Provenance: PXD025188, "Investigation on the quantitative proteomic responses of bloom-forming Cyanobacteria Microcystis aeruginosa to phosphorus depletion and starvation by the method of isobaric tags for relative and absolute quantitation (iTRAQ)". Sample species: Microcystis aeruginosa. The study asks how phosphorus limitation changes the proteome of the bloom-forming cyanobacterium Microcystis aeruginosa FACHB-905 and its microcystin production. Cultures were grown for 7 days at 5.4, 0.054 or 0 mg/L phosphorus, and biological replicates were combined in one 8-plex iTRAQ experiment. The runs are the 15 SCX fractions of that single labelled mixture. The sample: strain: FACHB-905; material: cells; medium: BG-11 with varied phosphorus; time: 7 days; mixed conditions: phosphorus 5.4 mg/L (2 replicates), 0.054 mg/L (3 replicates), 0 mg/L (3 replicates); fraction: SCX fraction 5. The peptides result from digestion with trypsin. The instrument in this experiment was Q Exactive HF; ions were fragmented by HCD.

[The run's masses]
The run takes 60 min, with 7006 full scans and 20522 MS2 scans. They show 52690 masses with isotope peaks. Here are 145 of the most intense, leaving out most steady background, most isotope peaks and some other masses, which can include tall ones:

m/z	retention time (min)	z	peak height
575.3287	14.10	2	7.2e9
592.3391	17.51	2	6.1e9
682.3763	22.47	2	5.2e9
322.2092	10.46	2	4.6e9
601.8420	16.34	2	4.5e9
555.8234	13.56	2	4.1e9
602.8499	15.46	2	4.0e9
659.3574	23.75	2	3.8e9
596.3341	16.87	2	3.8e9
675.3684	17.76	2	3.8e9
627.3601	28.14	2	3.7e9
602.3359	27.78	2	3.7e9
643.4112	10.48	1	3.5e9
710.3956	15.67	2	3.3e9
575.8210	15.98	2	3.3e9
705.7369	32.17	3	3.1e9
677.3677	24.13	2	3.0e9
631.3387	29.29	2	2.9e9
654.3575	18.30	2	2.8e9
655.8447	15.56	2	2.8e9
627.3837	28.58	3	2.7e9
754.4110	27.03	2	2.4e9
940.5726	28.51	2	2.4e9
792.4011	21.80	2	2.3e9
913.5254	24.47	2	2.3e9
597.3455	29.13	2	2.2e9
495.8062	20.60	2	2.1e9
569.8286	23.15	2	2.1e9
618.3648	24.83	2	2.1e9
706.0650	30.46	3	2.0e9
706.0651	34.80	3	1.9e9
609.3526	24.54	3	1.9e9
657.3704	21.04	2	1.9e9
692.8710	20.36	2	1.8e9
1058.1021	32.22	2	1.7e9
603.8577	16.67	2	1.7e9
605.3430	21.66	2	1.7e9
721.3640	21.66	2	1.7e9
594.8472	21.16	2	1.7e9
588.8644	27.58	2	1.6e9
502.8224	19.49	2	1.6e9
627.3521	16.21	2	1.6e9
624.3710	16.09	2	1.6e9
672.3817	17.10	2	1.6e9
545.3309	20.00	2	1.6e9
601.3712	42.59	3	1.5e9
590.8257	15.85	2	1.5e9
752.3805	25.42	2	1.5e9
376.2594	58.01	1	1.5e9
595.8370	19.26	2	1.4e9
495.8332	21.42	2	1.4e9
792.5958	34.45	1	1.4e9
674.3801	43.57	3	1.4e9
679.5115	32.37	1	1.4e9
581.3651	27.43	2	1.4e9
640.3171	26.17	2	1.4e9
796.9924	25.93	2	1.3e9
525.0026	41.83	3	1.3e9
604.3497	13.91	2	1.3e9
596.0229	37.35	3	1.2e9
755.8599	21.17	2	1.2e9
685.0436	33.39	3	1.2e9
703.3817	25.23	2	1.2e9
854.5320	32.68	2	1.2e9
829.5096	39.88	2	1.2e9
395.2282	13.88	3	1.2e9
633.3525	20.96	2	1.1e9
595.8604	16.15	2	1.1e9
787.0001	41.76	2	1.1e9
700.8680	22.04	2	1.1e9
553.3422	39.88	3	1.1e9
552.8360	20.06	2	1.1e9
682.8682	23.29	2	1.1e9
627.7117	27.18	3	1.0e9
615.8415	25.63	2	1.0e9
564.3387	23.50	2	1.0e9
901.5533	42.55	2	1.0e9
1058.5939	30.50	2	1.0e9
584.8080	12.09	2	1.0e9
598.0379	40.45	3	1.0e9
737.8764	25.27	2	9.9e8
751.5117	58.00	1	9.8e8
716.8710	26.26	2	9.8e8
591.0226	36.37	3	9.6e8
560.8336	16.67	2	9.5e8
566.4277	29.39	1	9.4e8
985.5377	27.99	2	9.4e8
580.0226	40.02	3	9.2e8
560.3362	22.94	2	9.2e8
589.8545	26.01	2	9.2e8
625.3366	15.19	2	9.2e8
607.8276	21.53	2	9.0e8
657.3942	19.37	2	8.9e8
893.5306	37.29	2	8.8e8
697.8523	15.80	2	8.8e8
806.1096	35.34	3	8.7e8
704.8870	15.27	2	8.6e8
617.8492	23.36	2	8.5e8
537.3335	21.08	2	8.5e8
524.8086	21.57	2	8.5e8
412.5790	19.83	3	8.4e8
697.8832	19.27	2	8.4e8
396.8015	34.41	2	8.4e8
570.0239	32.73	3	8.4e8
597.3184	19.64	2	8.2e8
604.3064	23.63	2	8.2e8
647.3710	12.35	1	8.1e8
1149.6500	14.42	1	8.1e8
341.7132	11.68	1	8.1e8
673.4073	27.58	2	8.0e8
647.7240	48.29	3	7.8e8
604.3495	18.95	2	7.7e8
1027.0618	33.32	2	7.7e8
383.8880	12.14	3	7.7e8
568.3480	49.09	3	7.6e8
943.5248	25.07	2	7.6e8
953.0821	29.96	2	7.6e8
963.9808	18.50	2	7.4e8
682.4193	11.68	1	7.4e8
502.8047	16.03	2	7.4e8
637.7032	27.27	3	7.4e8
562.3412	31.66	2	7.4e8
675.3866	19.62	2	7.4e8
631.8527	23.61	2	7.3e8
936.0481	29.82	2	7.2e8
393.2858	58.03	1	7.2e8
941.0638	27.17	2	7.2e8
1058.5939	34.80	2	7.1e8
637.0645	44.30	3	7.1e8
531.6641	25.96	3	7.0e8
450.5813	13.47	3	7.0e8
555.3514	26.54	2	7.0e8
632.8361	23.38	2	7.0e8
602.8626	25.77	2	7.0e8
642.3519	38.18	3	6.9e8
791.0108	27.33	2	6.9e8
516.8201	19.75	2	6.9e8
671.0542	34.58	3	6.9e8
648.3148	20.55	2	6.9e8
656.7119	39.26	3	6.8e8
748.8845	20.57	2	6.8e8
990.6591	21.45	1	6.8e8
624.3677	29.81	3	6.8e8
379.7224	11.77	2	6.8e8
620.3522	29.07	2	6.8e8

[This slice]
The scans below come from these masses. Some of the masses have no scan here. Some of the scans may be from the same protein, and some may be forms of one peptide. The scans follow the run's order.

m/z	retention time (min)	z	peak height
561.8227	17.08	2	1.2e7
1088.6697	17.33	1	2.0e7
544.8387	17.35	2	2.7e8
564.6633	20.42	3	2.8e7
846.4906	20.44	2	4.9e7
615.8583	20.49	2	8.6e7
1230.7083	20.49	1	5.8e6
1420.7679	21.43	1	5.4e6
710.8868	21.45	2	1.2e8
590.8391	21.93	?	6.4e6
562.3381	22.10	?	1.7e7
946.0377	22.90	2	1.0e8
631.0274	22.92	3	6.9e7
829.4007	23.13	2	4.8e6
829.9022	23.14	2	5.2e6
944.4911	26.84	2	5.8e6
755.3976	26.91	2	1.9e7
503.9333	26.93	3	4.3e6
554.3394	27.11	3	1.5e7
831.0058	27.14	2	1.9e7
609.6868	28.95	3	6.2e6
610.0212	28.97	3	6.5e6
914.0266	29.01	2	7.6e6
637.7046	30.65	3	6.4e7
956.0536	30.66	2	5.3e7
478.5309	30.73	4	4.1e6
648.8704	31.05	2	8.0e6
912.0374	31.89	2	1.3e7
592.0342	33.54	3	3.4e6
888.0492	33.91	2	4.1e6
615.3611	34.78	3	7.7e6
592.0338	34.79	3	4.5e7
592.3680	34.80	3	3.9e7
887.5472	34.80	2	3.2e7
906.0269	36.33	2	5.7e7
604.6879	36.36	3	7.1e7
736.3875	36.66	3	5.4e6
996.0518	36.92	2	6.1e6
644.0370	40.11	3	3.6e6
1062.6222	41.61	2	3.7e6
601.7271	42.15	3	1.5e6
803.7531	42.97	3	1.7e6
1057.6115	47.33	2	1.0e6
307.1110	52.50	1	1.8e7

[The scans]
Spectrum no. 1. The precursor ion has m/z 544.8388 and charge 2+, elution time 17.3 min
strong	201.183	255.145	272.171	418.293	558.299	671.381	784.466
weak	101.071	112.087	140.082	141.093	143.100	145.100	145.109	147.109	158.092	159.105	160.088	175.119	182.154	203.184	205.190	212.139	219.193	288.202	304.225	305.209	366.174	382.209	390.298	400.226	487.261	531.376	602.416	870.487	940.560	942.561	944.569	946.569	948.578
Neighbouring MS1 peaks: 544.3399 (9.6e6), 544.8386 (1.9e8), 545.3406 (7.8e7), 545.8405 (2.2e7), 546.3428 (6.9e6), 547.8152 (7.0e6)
Shortlist:
1. (itraq8)-IIASQPR: 99%
Protein: DUF1499 domain-containing protein (MAE_06610, B0JPH2)
Ions assigned: y1+ +R (175.119); y2+ +P (272.171); y3+ +Q (400.226); y4+ +S (487.261); y5+ +A (558.299); y6+ +I (671.381); b1+ +(itraq8)-I (418.293); b2+ +I (531.376); b3+ +A (602.416); y1-NH3+ (158.092); y2-NH3+ (255.145); a1+ (390.298); immonium Q (101.071); immonium R-NH3 (112.087); intact tag (305.209)

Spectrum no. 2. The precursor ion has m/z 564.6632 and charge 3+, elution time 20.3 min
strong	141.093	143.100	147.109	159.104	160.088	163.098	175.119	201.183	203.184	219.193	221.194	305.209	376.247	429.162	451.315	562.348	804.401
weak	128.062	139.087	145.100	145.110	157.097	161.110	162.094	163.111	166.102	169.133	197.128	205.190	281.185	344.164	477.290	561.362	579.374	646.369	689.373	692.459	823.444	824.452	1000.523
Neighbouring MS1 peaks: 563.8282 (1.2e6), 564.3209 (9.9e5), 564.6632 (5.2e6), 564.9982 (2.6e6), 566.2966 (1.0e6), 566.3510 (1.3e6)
Shortlist:
1. (itraq8)-APTDDPVIQK(itraq8): 99%
Protein: Protein translocase subunit SecA (secA, B0JLJ4)
Ions assigned: y1+ +K(itraq8) (451.315); y2+ +Q (579.374); y3+ +I (692.459); b1+ +(itraq8)-A (376.247); b4+ +PTD (689.373); b5+ +D (804.401); b7+ +PV (1000.523); y2-H2O+ (561.362); y2-NH3+ (562.348); int. PTDD (429.162); intact tag (305.209)

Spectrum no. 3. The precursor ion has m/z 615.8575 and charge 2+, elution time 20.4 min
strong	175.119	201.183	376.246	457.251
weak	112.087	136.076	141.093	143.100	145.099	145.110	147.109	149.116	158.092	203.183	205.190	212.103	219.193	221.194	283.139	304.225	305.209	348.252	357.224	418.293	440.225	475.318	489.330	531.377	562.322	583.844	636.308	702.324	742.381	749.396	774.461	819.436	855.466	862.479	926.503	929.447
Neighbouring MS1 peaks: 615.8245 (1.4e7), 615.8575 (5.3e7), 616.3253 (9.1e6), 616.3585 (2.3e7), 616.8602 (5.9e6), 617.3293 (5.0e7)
Shortlist:
1. (itraq8)-ALLGDPNAR: 98%
Protein: Protein translocase subunit SecA (secA, B0JLJ4)
Ions assigned: y1+ +R (175.119); y4+ +PNA (457.251); y7+ +LGD (742.381); y8+ +L (855.466); b1+ +(itraq8)-A (376.246); b2+ +L (489.330); b5+ +LGD (774.461); y1-NH3+ (158.092); y4-NH3+ (440.225); a1+ (348.252); int. PN (212.103); int. PNA (283.139); immonium R-NH3 (112.087); intact tag (305.209)

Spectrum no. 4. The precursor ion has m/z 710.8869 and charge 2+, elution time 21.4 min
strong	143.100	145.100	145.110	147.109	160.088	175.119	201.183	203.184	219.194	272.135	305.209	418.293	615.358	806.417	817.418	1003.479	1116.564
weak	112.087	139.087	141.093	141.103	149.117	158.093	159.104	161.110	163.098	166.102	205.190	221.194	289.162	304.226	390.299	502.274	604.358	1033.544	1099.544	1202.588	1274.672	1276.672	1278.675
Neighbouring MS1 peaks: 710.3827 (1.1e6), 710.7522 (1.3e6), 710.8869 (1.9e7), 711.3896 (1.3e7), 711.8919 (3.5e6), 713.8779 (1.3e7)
Shortlist:
1. (itraq8)-LGESDLNVNR: 99%
Protein: DUF1499 domain-containing protein (MAE_06610, B0JPH2)
Ions assigned: y1+ +R (175.119); y2+ +N (289.162); y4+ +NV (502.274); y5+ +L (615.358); y7+ +SD (817.418); y9+ +GE (1003.479); b1+ +(itraq8)-L (418.293); b3+ +GE (604.358); b5+ +SD (806.417); b7+ +LN (1033.544); y1-NH3+ (158.093); y2-NH3+ (272.135); a1+ (390.299); immonium R-NH3 (112.087)

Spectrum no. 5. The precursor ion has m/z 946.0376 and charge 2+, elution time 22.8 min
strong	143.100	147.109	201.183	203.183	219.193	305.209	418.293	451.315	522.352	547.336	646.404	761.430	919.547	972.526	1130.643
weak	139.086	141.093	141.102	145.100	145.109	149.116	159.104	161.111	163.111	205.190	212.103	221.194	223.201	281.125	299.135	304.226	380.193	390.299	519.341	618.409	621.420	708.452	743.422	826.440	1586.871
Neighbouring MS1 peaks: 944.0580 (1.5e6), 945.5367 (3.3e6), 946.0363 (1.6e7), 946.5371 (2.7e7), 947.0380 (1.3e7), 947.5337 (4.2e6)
Shortlist:
1. (itraq8)-IESGYETVSVAK(itraq8): 99%
Protein: DUF1517 domain-containing protein (MAE_45330, B0JTQ2)
Ions assigned: y1+ +K(itraq8) (451.315); y2+ +A (522.352); y3+ +V (621.420); y4+ +S (708.452); b1+ +(itraq8)-I (418.293); b2+ +E (547.336); a1+ (390.299); a2+ (519.341); intact tag (305.209)

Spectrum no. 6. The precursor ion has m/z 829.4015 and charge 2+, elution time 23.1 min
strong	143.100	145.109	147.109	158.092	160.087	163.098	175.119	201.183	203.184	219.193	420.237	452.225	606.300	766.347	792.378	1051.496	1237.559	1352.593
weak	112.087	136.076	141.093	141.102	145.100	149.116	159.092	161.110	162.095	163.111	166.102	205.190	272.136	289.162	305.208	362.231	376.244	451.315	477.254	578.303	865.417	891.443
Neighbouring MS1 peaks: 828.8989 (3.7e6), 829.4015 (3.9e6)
Shortlist:
1. (itraq8)-DGEWVANEYGGR at M+1: 99%
Protein: 1,4-alpha-glucan branching enzyme GlgB (glgB, B0JGF9)
Ions assigned: y1+ +R (175.119); y3+ +GG (289.162); y4+ +Y (452.225); y7+ +ANE (766.347); y8+ +V (865.417); y9+ +W (1051.496); y11+ +GE (1237.559); b1+ +(itraq8)-D (420.237); b2+ +G (477.254); b3+ +E (606.300); b4+ +W (792.378); b5+ +V (891.443); y1-NH3+ (158.092); y3-NH3+ (272.136); a3+ (578.303); immonium R-NH3 (112.087); immonium Y (136.076); immonium W (159.092)

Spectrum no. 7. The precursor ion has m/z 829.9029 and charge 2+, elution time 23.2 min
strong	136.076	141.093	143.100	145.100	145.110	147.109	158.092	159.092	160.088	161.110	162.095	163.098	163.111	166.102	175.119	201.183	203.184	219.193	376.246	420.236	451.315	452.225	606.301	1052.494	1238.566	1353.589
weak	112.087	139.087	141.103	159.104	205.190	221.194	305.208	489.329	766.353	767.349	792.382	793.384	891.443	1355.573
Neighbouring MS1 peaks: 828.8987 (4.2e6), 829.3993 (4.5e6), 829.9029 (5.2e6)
Shortlist:
1. (itraq8)-DGEWVANEYGGR at M+2: 99%
Protein: 1,4-alpha-glucan branching enzyme GlgB (glgB, B0JGF9)
Ions assigned: y1+ +R (175.119); y4+ +YGG (452.225); y7+ +ANE (766.353); b1+ +(itraq8)-D (420.236); b3+ +GE (606.301); b4+ +W (792.382); b5+ +V (891.443); y1-NH3+ (158.092); immonium R-NH3 (112.087); immonium Y (136.076); immonium W (159.092); b4+ M+1 (793.384)

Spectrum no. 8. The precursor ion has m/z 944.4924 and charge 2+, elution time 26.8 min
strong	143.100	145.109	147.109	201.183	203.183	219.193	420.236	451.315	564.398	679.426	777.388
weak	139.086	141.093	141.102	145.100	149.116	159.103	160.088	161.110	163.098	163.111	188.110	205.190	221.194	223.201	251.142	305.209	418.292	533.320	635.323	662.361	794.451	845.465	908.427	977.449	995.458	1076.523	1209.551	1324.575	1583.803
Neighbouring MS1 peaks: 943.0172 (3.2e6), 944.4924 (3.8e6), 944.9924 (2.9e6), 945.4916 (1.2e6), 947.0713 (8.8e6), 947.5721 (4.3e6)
Shortlist:
1. (itraq8)-DVEEMSVN(deam)DIK(itraq8): 99%
Protein: Protein translocase subunit SecA (secA, B0JLJ4)
Ions assigned: y1+ +K(itraq8) (451.315); y2+ +I (564.398); y3+ +D (679.426); y4+ +N(deam) (794.451); b1+ +(itraq8)-D (420.236); b4+ +VEE (777.388); b5+ +M (908.427); b6+ +S (995.458); b8+ +VN(deam) (1209.551); b9+ +D (1324.575); b6-H2O+ (977.449); b7-H2O+ (1076.523); intact tag (305.209)

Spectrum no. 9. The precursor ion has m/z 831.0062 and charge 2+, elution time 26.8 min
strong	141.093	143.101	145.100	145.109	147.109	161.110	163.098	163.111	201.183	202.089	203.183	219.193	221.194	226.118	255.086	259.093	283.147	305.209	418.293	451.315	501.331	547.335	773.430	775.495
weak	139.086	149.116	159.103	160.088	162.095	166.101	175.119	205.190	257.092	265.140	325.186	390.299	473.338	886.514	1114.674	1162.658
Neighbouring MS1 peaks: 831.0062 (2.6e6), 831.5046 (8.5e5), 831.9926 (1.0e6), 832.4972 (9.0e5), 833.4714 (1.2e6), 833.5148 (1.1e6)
Shortlist:
1. (itraq8)-IEPELPQVK(itraq8): 99%
Protein: Uncharacterized protein (MAE_23890, B0JH59)
Ions assigned: y1+ +K(itraq8) (451.315); y4+ +PQV (775.495); y7+ +PEL (1114.674); b1+ +(itraq8)-I (418.293); b2+ +E (547.335); b4+ +PE (773.430); b5+ +L (886.514); a1+ (390.299); int. PQV (325.186); intact tag (305.209)

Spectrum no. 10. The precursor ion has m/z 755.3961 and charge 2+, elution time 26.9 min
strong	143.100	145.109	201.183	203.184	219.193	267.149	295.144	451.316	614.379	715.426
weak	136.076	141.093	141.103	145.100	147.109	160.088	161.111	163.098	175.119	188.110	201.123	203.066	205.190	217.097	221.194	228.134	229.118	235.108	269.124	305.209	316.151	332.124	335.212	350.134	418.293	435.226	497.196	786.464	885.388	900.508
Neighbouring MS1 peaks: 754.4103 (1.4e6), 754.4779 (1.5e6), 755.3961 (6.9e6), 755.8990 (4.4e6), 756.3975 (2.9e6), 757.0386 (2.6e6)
Shortlist:
1. FFSDLNATYK(itraq8): 99%
Protein: 1,4-alpha-glucan branching enzyme GlgB (glgB, B0JGF9)
Ions assigned: y1+ +K(itraq8) (451.316); y2+ +Y (614.379); y3+ +T (715.426); y4+ +A (786.464); y5+ +N (900.508); b2+ +FF (295.144); b4+ +SD (497.196); a2+ (267.149); int. SDL (316.151); int. FSD-H2O (332.124); int. FSD (350.134); immonium Y (136.076); intact tag (305.209)

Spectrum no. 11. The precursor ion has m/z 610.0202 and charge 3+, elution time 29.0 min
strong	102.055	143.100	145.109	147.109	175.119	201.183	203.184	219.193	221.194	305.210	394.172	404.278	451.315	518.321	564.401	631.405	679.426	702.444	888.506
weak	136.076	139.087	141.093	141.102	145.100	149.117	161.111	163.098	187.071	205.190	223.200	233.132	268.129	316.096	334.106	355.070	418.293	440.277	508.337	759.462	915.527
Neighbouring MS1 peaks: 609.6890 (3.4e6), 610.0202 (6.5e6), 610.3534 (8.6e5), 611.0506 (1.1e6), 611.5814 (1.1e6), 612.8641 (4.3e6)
Shortlist:
1. (itraq8)-VNLAGEM(ox)IDIK(itraq8) at M+1: 99%
Protein: Heat shock protein 40 (dnaJ, B0JXG3)
Ions assigned: y1+ +K(itraq8) (451.315); y2+ +I (564.401); y3+ +D (679.426); b1+ +(itraq8)-V (404.278); b2+ +N (518.321); b3+ +L (631.405); b4+ +A (702.444); b5+ +G (759.462); b6+ +E (888.506); int. GEM(ox)-H2O (316.096); int. GEM(ox) (334.106); immonium E (102.055); intact tag (305.210)

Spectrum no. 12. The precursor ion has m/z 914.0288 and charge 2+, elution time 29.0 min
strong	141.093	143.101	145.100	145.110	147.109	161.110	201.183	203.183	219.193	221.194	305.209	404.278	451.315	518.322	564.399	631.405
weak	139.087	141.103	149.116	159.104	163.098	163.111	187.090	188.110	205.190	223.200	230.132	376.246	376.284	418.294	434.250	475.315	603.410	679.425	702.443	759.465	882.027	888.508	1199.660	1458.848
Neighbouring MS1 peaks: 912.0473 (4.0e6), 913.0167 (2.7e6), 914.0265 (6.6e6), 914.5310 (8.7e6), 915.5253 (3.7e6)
Shortlist:
1. (itraq8)-VNLAGEM(ox)IDIK(itraq8): 99%
Protein: Heat shock protein 40 (dnaJ, B0JXG3)
Ions assigned: y1+ +K(itraq8) (451.315); y2+ +I (564.399); y3+ +D (679.425); b1+ +(itraq8)-V (404.278); b2+ +N (518.322); b3+ +L (631.405); b4+ +A (702.443); b5+ +G (759.465); b6+ +E (888.508); a1+ (376.284); a3+ (603.410); prec-CH4SO++ (882.027); intact tag (305.209)

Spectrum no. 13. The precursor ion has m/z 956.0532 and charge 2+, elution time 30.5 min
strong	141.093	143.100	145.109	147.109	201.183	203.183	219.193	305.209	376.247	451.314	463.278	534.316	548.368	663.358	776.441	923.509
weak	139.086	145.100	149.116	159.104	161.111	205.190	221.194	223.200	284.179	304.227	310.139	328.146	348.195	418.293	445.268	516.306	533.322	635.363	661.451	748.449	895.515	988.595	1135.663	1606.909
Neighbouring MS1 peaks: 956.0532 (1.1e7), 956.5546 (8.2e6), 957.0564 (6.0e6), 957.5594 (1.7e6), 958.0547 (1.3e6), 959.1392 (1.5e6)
Shortlist:
1. (itraq8)-ASAEIFPTELPK(itraq8): 99%
Protein: Protein translocase subunit SecA (secA, B0JLJ4)
Ions assigned: y1+ +K(itraq8) (451.314); y2+ +P (548.368); y3+ +L (661.451); y6+ +PTE (988.595); y7+ +F (1135.663); b1+ +(itraq8)-A (376.247); b2+ +S (463.278); b3+ +A (534.316); b4+ +E (663.358); b5+ +I (776.441); b6+ +F (923.509); b2-H2O+ (445.268); b3-H2O+ (516.306); a4+ (635.363); a5+ (748.449); a6+ (895.515); int. PTE-H2O (310.139); int. PTE (328.146); intact tag (305.209)

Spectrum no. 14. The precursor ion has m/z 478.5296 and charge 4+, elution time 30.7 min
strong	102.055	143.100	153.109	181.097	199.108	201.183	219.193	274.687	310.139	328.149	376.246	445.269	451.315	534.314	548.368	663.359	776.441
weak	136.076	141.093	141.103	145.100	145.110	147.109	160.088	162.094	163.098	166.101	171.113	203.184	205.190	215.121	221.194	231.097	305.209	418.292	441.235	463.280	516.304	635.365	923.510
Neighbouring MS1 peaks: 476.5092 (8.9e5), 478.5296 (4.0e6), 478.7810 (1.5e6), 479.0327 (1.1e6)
The same neutral mass as scan 13, at another charge and at about the same time. Recurring here: that scan's b1+, b2+, b3+, b4+, b5+, b6+, y1+ and y2+.
Shortlist:
1. (itraq8)-ASAEIFPTELPK(itraq8): 99%
Protein: Protein translocase subunit SecA (secA, B0JLJ4)
Ions assigned: y1+ +K(itraq8) (451.315); y2+ +P (548.368); y2++ (274.687); b1+ +(itraq8)-A (376.246); b2+ +S (463.280); b3+ +A (534.314); b4+ +E (663.359); b5+ +I (776.441); b6+ +F (923.510); b2-H2O+ (445.269); b3-H2O+ (516.304); a4+ (635.365); int. PT-CO (171.113); int. PT-H2O (181.097); int. PT (199.108); int. TE (231.097); int. PTE-H2O (310.139); int. PTE (328.149); int. PTEL (441.235); immonium E (102.055); intact tag (305.209)

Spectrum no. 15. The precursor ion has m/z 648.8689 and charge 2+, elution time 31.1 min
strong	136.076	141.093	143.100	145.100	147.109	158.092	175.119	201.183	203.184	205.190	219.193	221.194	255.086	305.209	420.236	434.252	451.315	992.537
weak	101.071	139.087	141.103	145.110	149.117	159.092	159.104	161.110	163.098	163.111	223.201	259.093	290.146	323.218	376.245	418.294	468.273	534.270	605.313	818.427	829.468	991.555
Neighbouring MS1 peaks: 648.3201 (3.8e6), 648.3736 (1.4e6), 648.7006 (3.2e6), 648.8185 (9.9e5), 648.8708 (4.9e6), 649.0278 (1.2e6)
Shortlist:
1. (itraq8)-YGWLQVAR: 90%
Protein: Pirin-like protein (MAE_12890, B0JT67)
Ions assigned: y1+ +R (175.119); y7+ (829.468); b1+ +(itraq8)-Y (468.273); y1-NH3+ (158.092); immonium Q (101.071); immonium Y (136.076); immonium W (159.092)

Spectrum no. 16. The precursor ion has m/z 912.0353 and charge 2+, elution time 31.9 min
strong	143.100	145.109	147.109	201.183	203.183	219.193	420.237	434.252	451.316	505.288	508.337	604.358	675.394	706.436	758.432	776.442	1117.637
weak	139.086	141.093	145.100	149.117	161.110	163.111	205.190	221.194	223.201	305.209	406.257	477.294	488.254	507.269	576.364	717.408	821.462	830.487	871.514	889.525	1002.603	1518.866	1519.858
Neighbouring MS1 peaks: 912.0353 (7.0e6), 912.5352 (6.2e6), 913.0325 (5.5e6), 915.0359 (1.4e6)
Shortlist:
1. (itraq8)-EAVATLLDPTGK(itraq8): 99%
Protein: non-specific serine/threonine protein kinase (MAE_20320, B0JXM7)
Ions assigned: y1+ +K(itraq8) (451.316); y2+ +G (508.337); y4+ +PT (706.436); y5+ +D (821.462); b1+ +(itraq8)-E (434.252); b2+ +A (505.288); b3+ +V (604.358); b4+ +A (675.394); b5+ +T (776.442); b6+ +L (889.525); b7+ +L (1002.603); b8+ +D (1117.637); b5-H2O+ (758.432); b6-H2O+ (871.514); a1+ (406.257); a2+ (477.294); a3+ (576.364); intact tag (305.209)

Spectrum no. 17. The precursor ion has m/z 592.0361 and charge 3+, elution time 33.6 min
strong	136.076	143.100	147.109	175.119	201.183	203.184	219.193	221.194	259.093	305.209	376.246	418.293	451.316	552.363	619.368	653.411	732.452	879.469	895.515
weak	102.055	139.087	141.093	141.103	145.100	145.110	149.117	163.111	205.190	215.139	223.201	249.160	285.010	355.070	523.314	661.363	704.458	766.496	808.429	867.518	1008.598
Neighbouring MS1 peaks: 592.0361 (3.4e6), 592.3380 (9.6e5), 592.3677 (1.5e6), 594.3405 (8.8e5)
Shortlist:
1. (itraq8)-ISGGLYIITTK(itraq8): 99%
Protein: Flavoprotein (MAE_01310, B0JRA8)
Ions assigned: y1+ +K(itraq8) (451.316); y2+ +T (552.363); y3+ +T (653.411); y4+ +I (766.496); b1+ +(itraq8)-I (418.293); b4+ +SGG (619.368); b5+ +L (732.452); b6+ +Y (895.515); b7+ +I (1008.598); a5+ (704.458); a6+ (867.518); int. IT (215.139); immonium Y (136.076); intact tag (305.209)

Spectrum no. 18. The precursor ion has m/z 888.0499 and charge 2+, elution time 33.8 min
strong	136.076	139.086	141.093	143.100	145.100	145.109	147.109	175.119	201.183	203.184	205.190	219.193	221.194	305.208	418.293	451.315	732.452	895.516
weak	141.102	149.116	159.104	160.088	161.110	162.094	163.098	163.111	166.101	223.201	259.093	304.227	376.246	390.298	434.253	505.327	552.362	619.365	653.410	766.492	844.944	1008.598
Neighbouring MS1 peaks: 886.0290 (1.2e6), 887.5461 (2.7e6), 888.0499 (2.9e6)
Shortlist:
1. (itraq8)-ISGGLYIITTK(itraq8) at M+1: 99%
Protein: Flavoprotein (MAE_01310, B0JRA8)
Ions assigned: y1+ +K(itraq8) (451.315); y2+ +T (552.362); y3+ +T (653.410); y4+ +I (766.492); b1+ +(itraq8)-I (418.293); b2+ +S (505.327); b4+ +GG (619.365); b5+ +L (732.452); b6+ +Y (895.516); b7+ +I (1008.598); a1+ (390.298); immonium Y (136.076); intact tag (305.208)

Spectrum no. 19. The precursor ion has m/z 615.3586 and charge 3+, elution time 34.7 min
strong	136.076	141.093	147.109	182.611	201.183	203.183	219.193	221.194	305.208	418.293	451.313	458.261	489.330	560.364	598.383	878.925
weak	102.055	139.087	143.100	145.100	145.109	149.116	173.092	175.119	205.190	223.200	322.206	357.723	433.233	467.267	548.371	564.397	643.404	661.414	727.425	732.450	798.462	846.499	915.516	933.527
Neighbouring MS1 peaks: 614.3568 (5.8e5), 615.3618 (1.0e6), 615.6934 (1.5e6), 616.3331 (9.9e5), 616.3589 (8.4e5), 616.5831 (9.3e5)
Shortlist:
1. (itraq8)-LAATANSLAEFK(itraq8): 99%
Protein: Uncharacterized protein (MAE_58510, B0JIW5)
Ions assigned: y1+ +K(itraq8) (451.313); y2+ +F (598.383); y3+ +E (727.425); y4+ +A (798.462); b1+ +(itraq8)-L (418.293); b2+ +A (489.330); b3+ +A (560.364); b4+ +T (661.414); b5+ +A (732.450); b6+ +N (846.499); b7+ +S (933.527); b4-H2O+ (643.404); b7-H2O+ (915.516); immonium E (102.055); intact tag (305.208)

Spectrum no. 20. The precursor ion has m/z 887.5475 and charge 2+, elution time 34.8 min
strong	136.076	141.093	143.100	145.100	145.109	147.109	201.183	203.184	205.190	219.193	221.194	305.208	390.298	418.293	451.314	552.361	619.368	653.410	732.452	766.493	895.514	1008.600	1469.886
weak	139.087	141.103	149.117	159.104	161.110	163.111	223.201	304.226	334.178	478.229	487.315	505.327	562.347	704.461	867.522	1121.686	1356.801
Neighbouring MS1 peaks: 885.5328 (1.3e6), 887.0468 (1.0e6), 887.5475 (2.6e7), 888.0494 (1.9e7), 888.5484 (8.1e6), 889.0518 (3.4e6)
The same neutral mass as scan 17, in a different charge state. Recurring here: that scan's b4+, b5+, b6+, b7+, y1+, y2+, y3+ and y4+.
Shortlist:
1. (itraq8)-ISGGLYIITTK(itraq8): 99%
Protein: Flavoprotein (MAE_01310, B0JRA8)
Ions assigned: y1+ +K(itraq8) (451.314); y2+ +T (552.361); y3+ +T (653.410); y4+ +I (766.493); y10+ (1356.801); b1+ +(itraq8)-I (418.293); b2+ +S (505.327); b3+ +G (562.347); b4+ +G (619.368); b5+ +L (732.452); b6+ +Y (895.514); b7+ +I (1008.600); b8+ +I (1121.686); b2-H2O+ (487.315); a1+ (390.298); a5+ (704.461); a6+ (867.522); immonium Y (136.076); intact tag (305.208)

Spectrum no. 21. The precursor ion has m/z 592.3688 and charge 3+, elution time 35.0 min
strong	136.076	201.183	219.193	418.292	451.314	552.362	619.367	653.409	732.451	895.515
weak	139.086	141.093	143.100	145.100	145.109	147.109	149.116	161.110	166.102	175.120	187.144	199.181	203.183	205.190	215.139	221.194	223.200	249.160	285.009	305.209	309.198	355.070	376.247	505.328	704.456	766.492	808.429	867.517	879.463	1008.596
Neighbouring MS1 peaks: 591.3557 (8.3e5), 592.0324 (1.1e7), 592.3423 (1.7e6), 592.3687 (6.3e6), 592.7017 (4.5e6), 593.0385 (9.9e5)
Shortlist:
1. (itraq8)-ISGGLYIITTK(itraq8) at M+1: 99%
Protein: Flavoprotein (MAE_01310, B0JRA8)
Ions assigned: y1+ +K(itraq8) (451.314); y2+ +T (552.362); y3+ +T (653.409); y4+ +I (766.492); b1+ +(itraq8)-I (418.292); b2+ +S (505.328); b4+ +GG (619.367); b5+ +L (732.451); b6+ +Y (895.515); b7+ +I (1008.596); a5+ (704.456); a6+ (867.517); int. IT-CO (187.144); int. IT (215.139); immonium Y (136.076); intact tag (305.209)

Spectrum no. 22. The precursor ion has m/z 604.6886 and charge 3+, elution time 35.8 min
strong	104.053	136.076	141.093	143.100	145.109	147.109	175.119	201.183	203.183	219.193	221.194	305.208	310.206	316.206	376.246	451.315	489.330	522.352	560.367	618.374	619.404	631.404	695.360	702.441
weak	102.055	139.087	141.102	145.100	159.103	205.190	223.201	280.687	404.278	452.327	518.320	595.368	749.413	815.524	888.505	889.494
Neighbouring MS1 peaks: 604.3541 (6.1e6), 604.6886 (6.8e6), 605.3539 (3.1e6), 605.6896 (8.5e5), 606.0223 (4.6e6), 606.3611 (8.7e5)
Shortlist:
1. (itraq8)-VNLAGEMIDIK(itraq8) at M+1: 99%
Protein: Heat shock protein 40 (dnaJ, B0JXG3)
Ions assigned: y1+ +K(itraq8) (451.315); b1+ +(itraq8)-V (404.278); b2+ +N (518.320); b3+ +L (631.404); b4+ +A (702.441); b6+ +GE (888.505); immonium E (102.055); immonium M (104.053); intact tag (305.208)

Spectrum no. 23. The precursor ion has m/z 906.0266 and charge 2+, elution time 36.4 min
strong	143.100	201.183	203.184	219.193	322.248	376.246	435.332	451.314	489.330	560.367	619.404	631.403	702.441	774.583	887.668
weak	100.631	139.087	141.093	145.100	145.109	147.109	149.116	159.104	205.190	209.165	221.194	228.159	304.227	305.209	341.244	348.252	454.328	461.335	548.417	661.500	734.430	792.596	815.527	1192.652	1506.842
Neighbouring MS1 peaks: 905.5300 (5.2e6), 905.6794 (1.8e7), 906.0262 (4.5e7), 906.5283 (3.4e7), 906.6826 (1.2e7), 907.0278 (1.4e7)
Compared with scan 12, this peptide measures about 16.00 Da lighter. Shared peaks include scan 12's b3+, b4+ and y1+.
Shortlist:
1. (itraq8)-VNLAGEMIDIK(itraq8): 90%
Protein: Heat shock protein 40 (dnaJ, B0JXG3)
Ions assigned: y1+ +K(itraq8) (451.314); b3+ +(itraq8)-VNL (631.403); b4+ +A (702.441)

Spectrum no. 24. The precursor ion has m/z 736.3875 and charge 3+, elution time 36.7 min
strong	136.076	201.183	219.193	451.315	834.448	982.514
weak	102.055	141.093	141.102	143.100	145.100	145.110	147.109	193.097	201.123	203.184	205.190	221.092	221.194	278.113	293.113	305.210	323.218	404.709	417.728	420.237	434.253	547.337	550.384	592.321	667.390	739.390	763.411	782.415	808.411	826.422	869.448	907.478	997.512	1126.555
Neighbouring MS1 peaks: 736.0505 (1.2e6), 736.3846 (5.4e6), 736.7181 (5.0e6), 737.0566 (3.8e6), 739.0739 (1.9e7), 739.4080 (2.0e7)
Shortlist:
1. (itraq8)-EISEAYEVLSDSEK(itraq8): 99%
Protein: Heat shock protein 40 (dnaJ, B0JXG3)
Ions assigned: y1+ +K(itraq8) (451.315); y3+ +SE (667.390); y4+ +D (782.415); y5+ +S (869.448); b1+ +(itraq8)-E (434.253); b2+ +I (547.337); b4+ +SE (763.411); b5+ +A (834.448); b6+ +Y (997.512); b7+ +E (1126.555); int. IS (201.123); int. YE (293.113); immonium E (102.055); immonium Y (136.076); intact tag (305.210)

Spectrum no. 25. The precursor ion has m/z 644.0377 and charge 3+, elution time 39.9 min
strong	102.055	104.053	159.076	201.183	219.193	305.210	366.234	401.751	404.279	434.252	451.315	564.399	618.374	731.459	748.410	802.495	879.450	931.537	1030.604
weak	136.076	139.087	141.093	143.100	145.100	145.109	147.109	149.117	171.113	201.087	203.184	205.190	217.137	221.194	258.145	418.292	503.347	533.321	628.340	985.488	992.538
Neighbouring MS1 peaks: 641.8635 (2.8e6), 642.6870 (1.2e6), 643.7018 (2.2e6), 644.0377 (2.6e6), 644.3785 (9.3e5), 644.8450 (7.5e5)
Shortlist:
1. (itraq8)-EVSQMLLMEIK(itraq8) at M+1: 99%
Protein: Ribosome-binding factor A (rbfA, B0JRP8)
Ions assigned: y1+ +K(itraq8) (451.315); y2+ +I (564.399); b1+ +(itraq8)-E (434.252); b2+ +V (533.321); b4+ +SQ (748.410); b5+ +M (879.450); b6+ +L (992.538); immonium E (102.055); immonium M (104.053); intact tag (305.210)

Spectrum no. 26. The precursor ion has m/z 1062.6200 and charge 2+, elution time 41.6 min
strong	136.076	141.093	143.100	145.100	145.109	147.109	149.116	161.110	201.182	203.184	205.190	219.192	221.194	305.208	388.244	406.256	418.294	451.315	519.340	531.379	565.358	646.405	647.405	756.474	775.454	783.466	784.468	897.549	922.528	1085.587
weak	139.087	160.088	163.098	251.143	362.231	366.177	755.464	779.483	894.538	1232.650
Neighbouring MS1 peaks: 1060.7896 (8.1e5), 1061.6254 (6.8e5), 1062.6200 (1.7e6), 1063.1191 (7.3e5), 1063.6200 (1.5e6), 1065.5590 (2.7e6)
Shortlist: unknown

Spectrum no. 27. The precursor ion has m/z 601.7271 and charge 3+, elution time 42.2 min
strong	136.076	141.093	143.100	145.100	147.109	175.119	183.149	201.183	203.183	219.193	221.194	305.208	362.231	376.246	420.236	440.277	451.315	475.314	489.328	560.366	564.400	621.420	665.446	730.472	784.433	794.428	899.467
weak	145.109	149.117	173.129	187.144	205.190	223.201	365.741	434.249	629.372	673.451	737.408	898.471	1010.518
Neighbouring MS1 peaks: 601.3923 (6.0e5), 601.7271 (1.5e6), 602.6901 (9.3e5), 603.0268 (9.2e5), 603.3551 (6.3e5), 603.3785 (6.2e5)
Shortlist:
1. (itraq8)-ALAIGPILQGLK(itraq8) at M+1: 98%
Protein: Phosphate acetyltransferase (MAE_60960, B0JK64)
Ions assigned: y1+ +K(itraq8) (451.315); y2+ +L (564.400); y3+ +G (621.420); b1+ +(itraq8)-A (376.246); b2+ +L (489.328); b3+ +A (560.366); b4+ +I (673.451); b5+ +G (730.472); intact tag (305.208)

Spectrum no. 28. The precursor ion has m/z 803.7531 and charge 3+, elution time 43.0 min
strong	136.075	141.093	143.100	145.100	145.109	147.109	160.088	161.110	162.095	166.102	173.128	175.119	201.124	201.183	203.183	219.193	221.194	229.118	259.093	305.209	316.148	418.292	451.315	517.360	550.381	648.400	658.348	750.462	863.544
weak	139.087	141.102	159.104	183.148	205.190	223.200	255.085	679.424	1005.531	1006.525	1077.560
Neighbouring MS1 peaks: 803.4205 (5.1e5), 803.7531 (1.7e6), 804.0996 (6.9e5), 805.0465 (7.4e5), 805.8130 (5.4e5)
Shortlist:
1. (itraq8)-LVMPEDDNLAFSLPSLGER at M+2: 75%
2. another sequence or form: 25%
Protein: Protein translocase subunit SecA (secA, B0JLJ4), if the peptide is right
Ions assigned: y1+ +R (175.119); y6+ (658.348); y9+ +FSL (1005.531); b1+ +(itraq8)-L (418.292); b2+ +V (517.360); b3+ +M (648.400); intact tag (305.209); y9+ M+1 (1006.525)

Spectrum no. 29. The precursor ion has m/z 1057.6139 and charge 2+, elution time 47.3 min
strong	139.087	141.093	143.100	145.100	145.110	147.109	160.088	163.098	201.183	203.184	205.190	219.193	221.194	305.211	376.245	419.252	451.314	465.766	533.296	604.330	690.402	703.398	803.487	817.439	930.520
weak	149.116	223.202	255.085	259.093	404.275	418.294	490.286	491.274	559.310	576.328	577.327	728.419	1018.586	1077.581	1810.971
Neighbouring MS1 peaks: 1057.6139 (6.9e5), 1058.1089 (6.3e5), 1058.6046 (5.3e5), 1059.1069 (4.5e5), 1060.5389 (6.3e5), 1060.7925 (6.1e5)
Shortlist:
1. (itraq8)-NNAVNLFC(cam)SLLLK(itraq8): 99%
Protein: Helicase HerA central domain-containing protein (MAE_47080, B0JUT2)
Ions assigned: y1+ +K(itraq8) (451.314); b1+ +(itraq8)-N (419.252); b2+ +N (533.296); b3+ +A (604.330); b4+ +V (703.398); b5+ +N (817.439); b6+ +L (930.520); b7+ +F (1077.581); intact tag (305.211)

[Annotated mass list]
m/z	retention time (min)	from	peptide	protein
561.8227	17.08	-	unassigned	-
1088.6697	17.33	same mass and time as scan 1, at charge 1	(itraq8)-IIASQPR	DUF1499 domain-containing protein (B0JPH2)
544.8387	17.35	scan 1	(itraq8)-IIASQPR	DUF1499 domain-containing protein (B0JPH2)
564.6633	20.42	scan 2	(itraq8)-APTDDPVIQK(itraq8)	secA
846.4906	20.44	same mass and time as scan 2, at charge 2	(itraq8)-APTDDPVIQK(itraq8)	secA
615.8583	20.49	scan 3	(itraq8)-ALLGDPNAR	secA
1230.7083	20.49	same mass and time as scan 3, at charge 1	(itraq8)-ALLGDPNAR	secA
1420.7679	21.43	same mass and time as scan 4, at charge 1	(itraq8)-LGESDLNVNR	DUF1499 domain-containing protein (B0JPH2)
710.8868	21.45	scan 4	(itraq8)-LGESDLNVNR	DUF1499 domain-containing protein (B0JPH2)
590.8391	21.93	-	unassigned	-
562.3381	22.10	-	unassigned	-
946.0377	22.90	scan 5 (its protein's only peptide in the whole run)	(itraq8)-IESGYETVSVAK(itraq8)	DUF1517 domain-containing protein (B0JTQ2) (rests on one peptide)
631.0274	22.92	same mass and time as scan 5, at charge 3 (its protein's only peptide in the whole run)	(itraq8)-IESGYETVSVAK(itraq8)	DUF1517 domain-containing protein (B0JTQ2) (rests on one peptide)
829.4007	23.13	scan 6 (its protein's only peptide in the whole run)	(itraq8)-DGEWVANEYGGR at M+1	glgB (rests on one peptide)
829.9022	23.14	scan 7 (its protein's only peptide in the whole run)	(itraq8)-DGEWVANEYGGR at M+2	glgB (rests on one peptide)
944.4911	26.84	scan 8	(itraq8)-DVEEMSVN(deam)DIK(itraq8)	secA
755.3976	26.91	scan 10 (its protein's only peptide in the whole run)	FFSDLNATYK(itraq8)	glgB (rests on one peptide)
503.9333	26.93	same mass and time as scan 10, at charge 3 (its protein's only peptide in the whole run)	FFSDLNATYK(itraq8)	glgB (rests on one peptide)
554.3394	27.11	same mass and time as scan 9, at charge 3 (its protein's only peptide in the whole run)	(itraq8)-IEPELPQVK(itraq8)	Uncharacterized protein (B0JH59) (rests on one peptide)
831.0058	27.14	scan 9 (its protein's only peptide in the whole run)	(itraq8)-IEPELPQVK(itraq8)	Uncharacterized protein (B0JH59) (rests on one peptide)
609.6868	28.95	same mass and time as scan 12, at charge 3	(itraq8)-VNLAGEM(ox)IDIK(itraq8)	dnaJ
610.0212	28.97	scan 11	(itraq8)-VNLAGEM(ox)IDIK(itraq8) at M+1	dnaJ
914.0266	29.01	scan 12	(itraq8)-VNLAGEM(ox)IDIK(itraq8)	dnaJ
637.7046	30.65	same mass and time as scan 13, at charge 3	(itraq8)-ASAEIFPTELPK(itraq8)	secA
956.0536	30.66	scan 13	(itraq8)-ASAEIFPTELPK(itraq8)	secA
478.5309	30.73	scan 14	(itraq8)-ASAEIFPTELPK(itraq8)	secA
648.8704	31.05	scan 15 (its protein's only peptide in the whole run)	(itraq8)-YGWLQVAR	Pirin-like protein (B0JT67) (rests on one peptide)
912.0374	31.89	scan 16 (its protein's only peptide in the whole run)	(itraq8)-EAVATLLDPTGK(itraq8)	non-specific serine/threonine protein kinase (B0JXM7) (rests on one peptide)
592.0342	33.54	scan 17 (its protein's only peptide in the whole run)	(itraq8)-ISGGLYIITTK(itraq8)	Flavoprotein (B0JRA8) (rests on one peptide)
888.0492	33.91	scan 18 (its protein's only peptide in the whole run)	(itraq8)-ISGGLYIITTK(itraq8) at M+1	Flavoprotein (B0JRA8) (rests on one peptide)
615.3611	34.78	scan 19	(itraq8)-LAATANSLAEFK(itraq8)	Uncharacterized protein (B0JIW5)
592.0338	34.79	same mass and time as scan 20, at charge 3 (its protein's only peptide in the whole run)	(itraq8)-ISGGLYIITTK(itraq8)	Flavoprotein (B0JRA8) (rests on one peptide)
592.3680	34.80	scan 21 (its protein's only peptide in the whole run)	(itraq8)-ISGGLYIITTK(itraq8) at M+1	Flavoprotein (B0JRA8) (rests on one peptide)
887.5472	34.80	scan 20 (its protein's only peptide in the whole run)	(itraq8)-ISGGLYIITTK(itraq8)	Flavoprotein (B0JRA8) (rests on one peptide)
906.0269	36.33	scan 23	(itraq8)-VNLAGEMIDIK(itraq8)	dnaJ
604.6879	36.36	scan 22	(itraq8)-VNLAGEMIDIK(itraq8) at M+1	dnaJ
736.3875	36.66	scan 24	(itraq8)-EISEAYEVLSDSEK(itraq8)	dnaJ
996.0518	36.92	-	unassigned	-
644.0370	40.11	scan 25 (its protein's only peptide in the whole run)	(itraq8)-EVSQMLLMEIK(itraq8) at M+1	rbfA (rests on one peptide)
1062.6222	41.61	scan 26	unassigned	-
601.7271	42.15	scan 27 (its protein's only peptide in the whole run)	(itraq8)-ALAIGPILQGLK(itraq8) at M+1	Phosphate acetyltransferase (B0JK64) (rests on one peptide)
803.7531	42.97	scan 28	(itraq8)-LVMPEDDNLAFSLPSLGER at M+2 (uncertain)	secA, if the peptide is right
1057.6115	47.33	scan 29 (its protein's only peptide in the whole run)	(itraq8)-NNAVNLFC(cam)SLLLK(itraq8)	Helicase HerA central domain-containing protein (B0JUT2) (rests on one peptide)
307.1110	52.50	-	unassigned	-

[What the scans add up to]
- Scans 1 and 4: 2 peptides of DUF1499 domain-containing protein (MAE_06610, B0JPH2). These scans cover residues 95-101 and 146-155 of its 171 residues.
- Scans 2, 3, 8, 13 and 14: 4 peptides of Protein translocase subunit SecA (secA, B0JLJ4). These scans cover residues 4-12, 562-573, 611-620 and 819-829 of its 938 residues. Scan 28 may belong here too.
- Scans 6, 7 and 10: 2 peptides of 1,4-alpha-glucan branching enzyme GlgB (glgB, B0JGF9). These scans cover residues 447-458 and 628-637 of its 759 residues.
- Scans 11, 12, 22, 23 and 24: 2 peptides of Heat shock protein 40 (dnaJ, B0JXG3). These scans cover residues 52-65 and 180-190 of its 335 residues.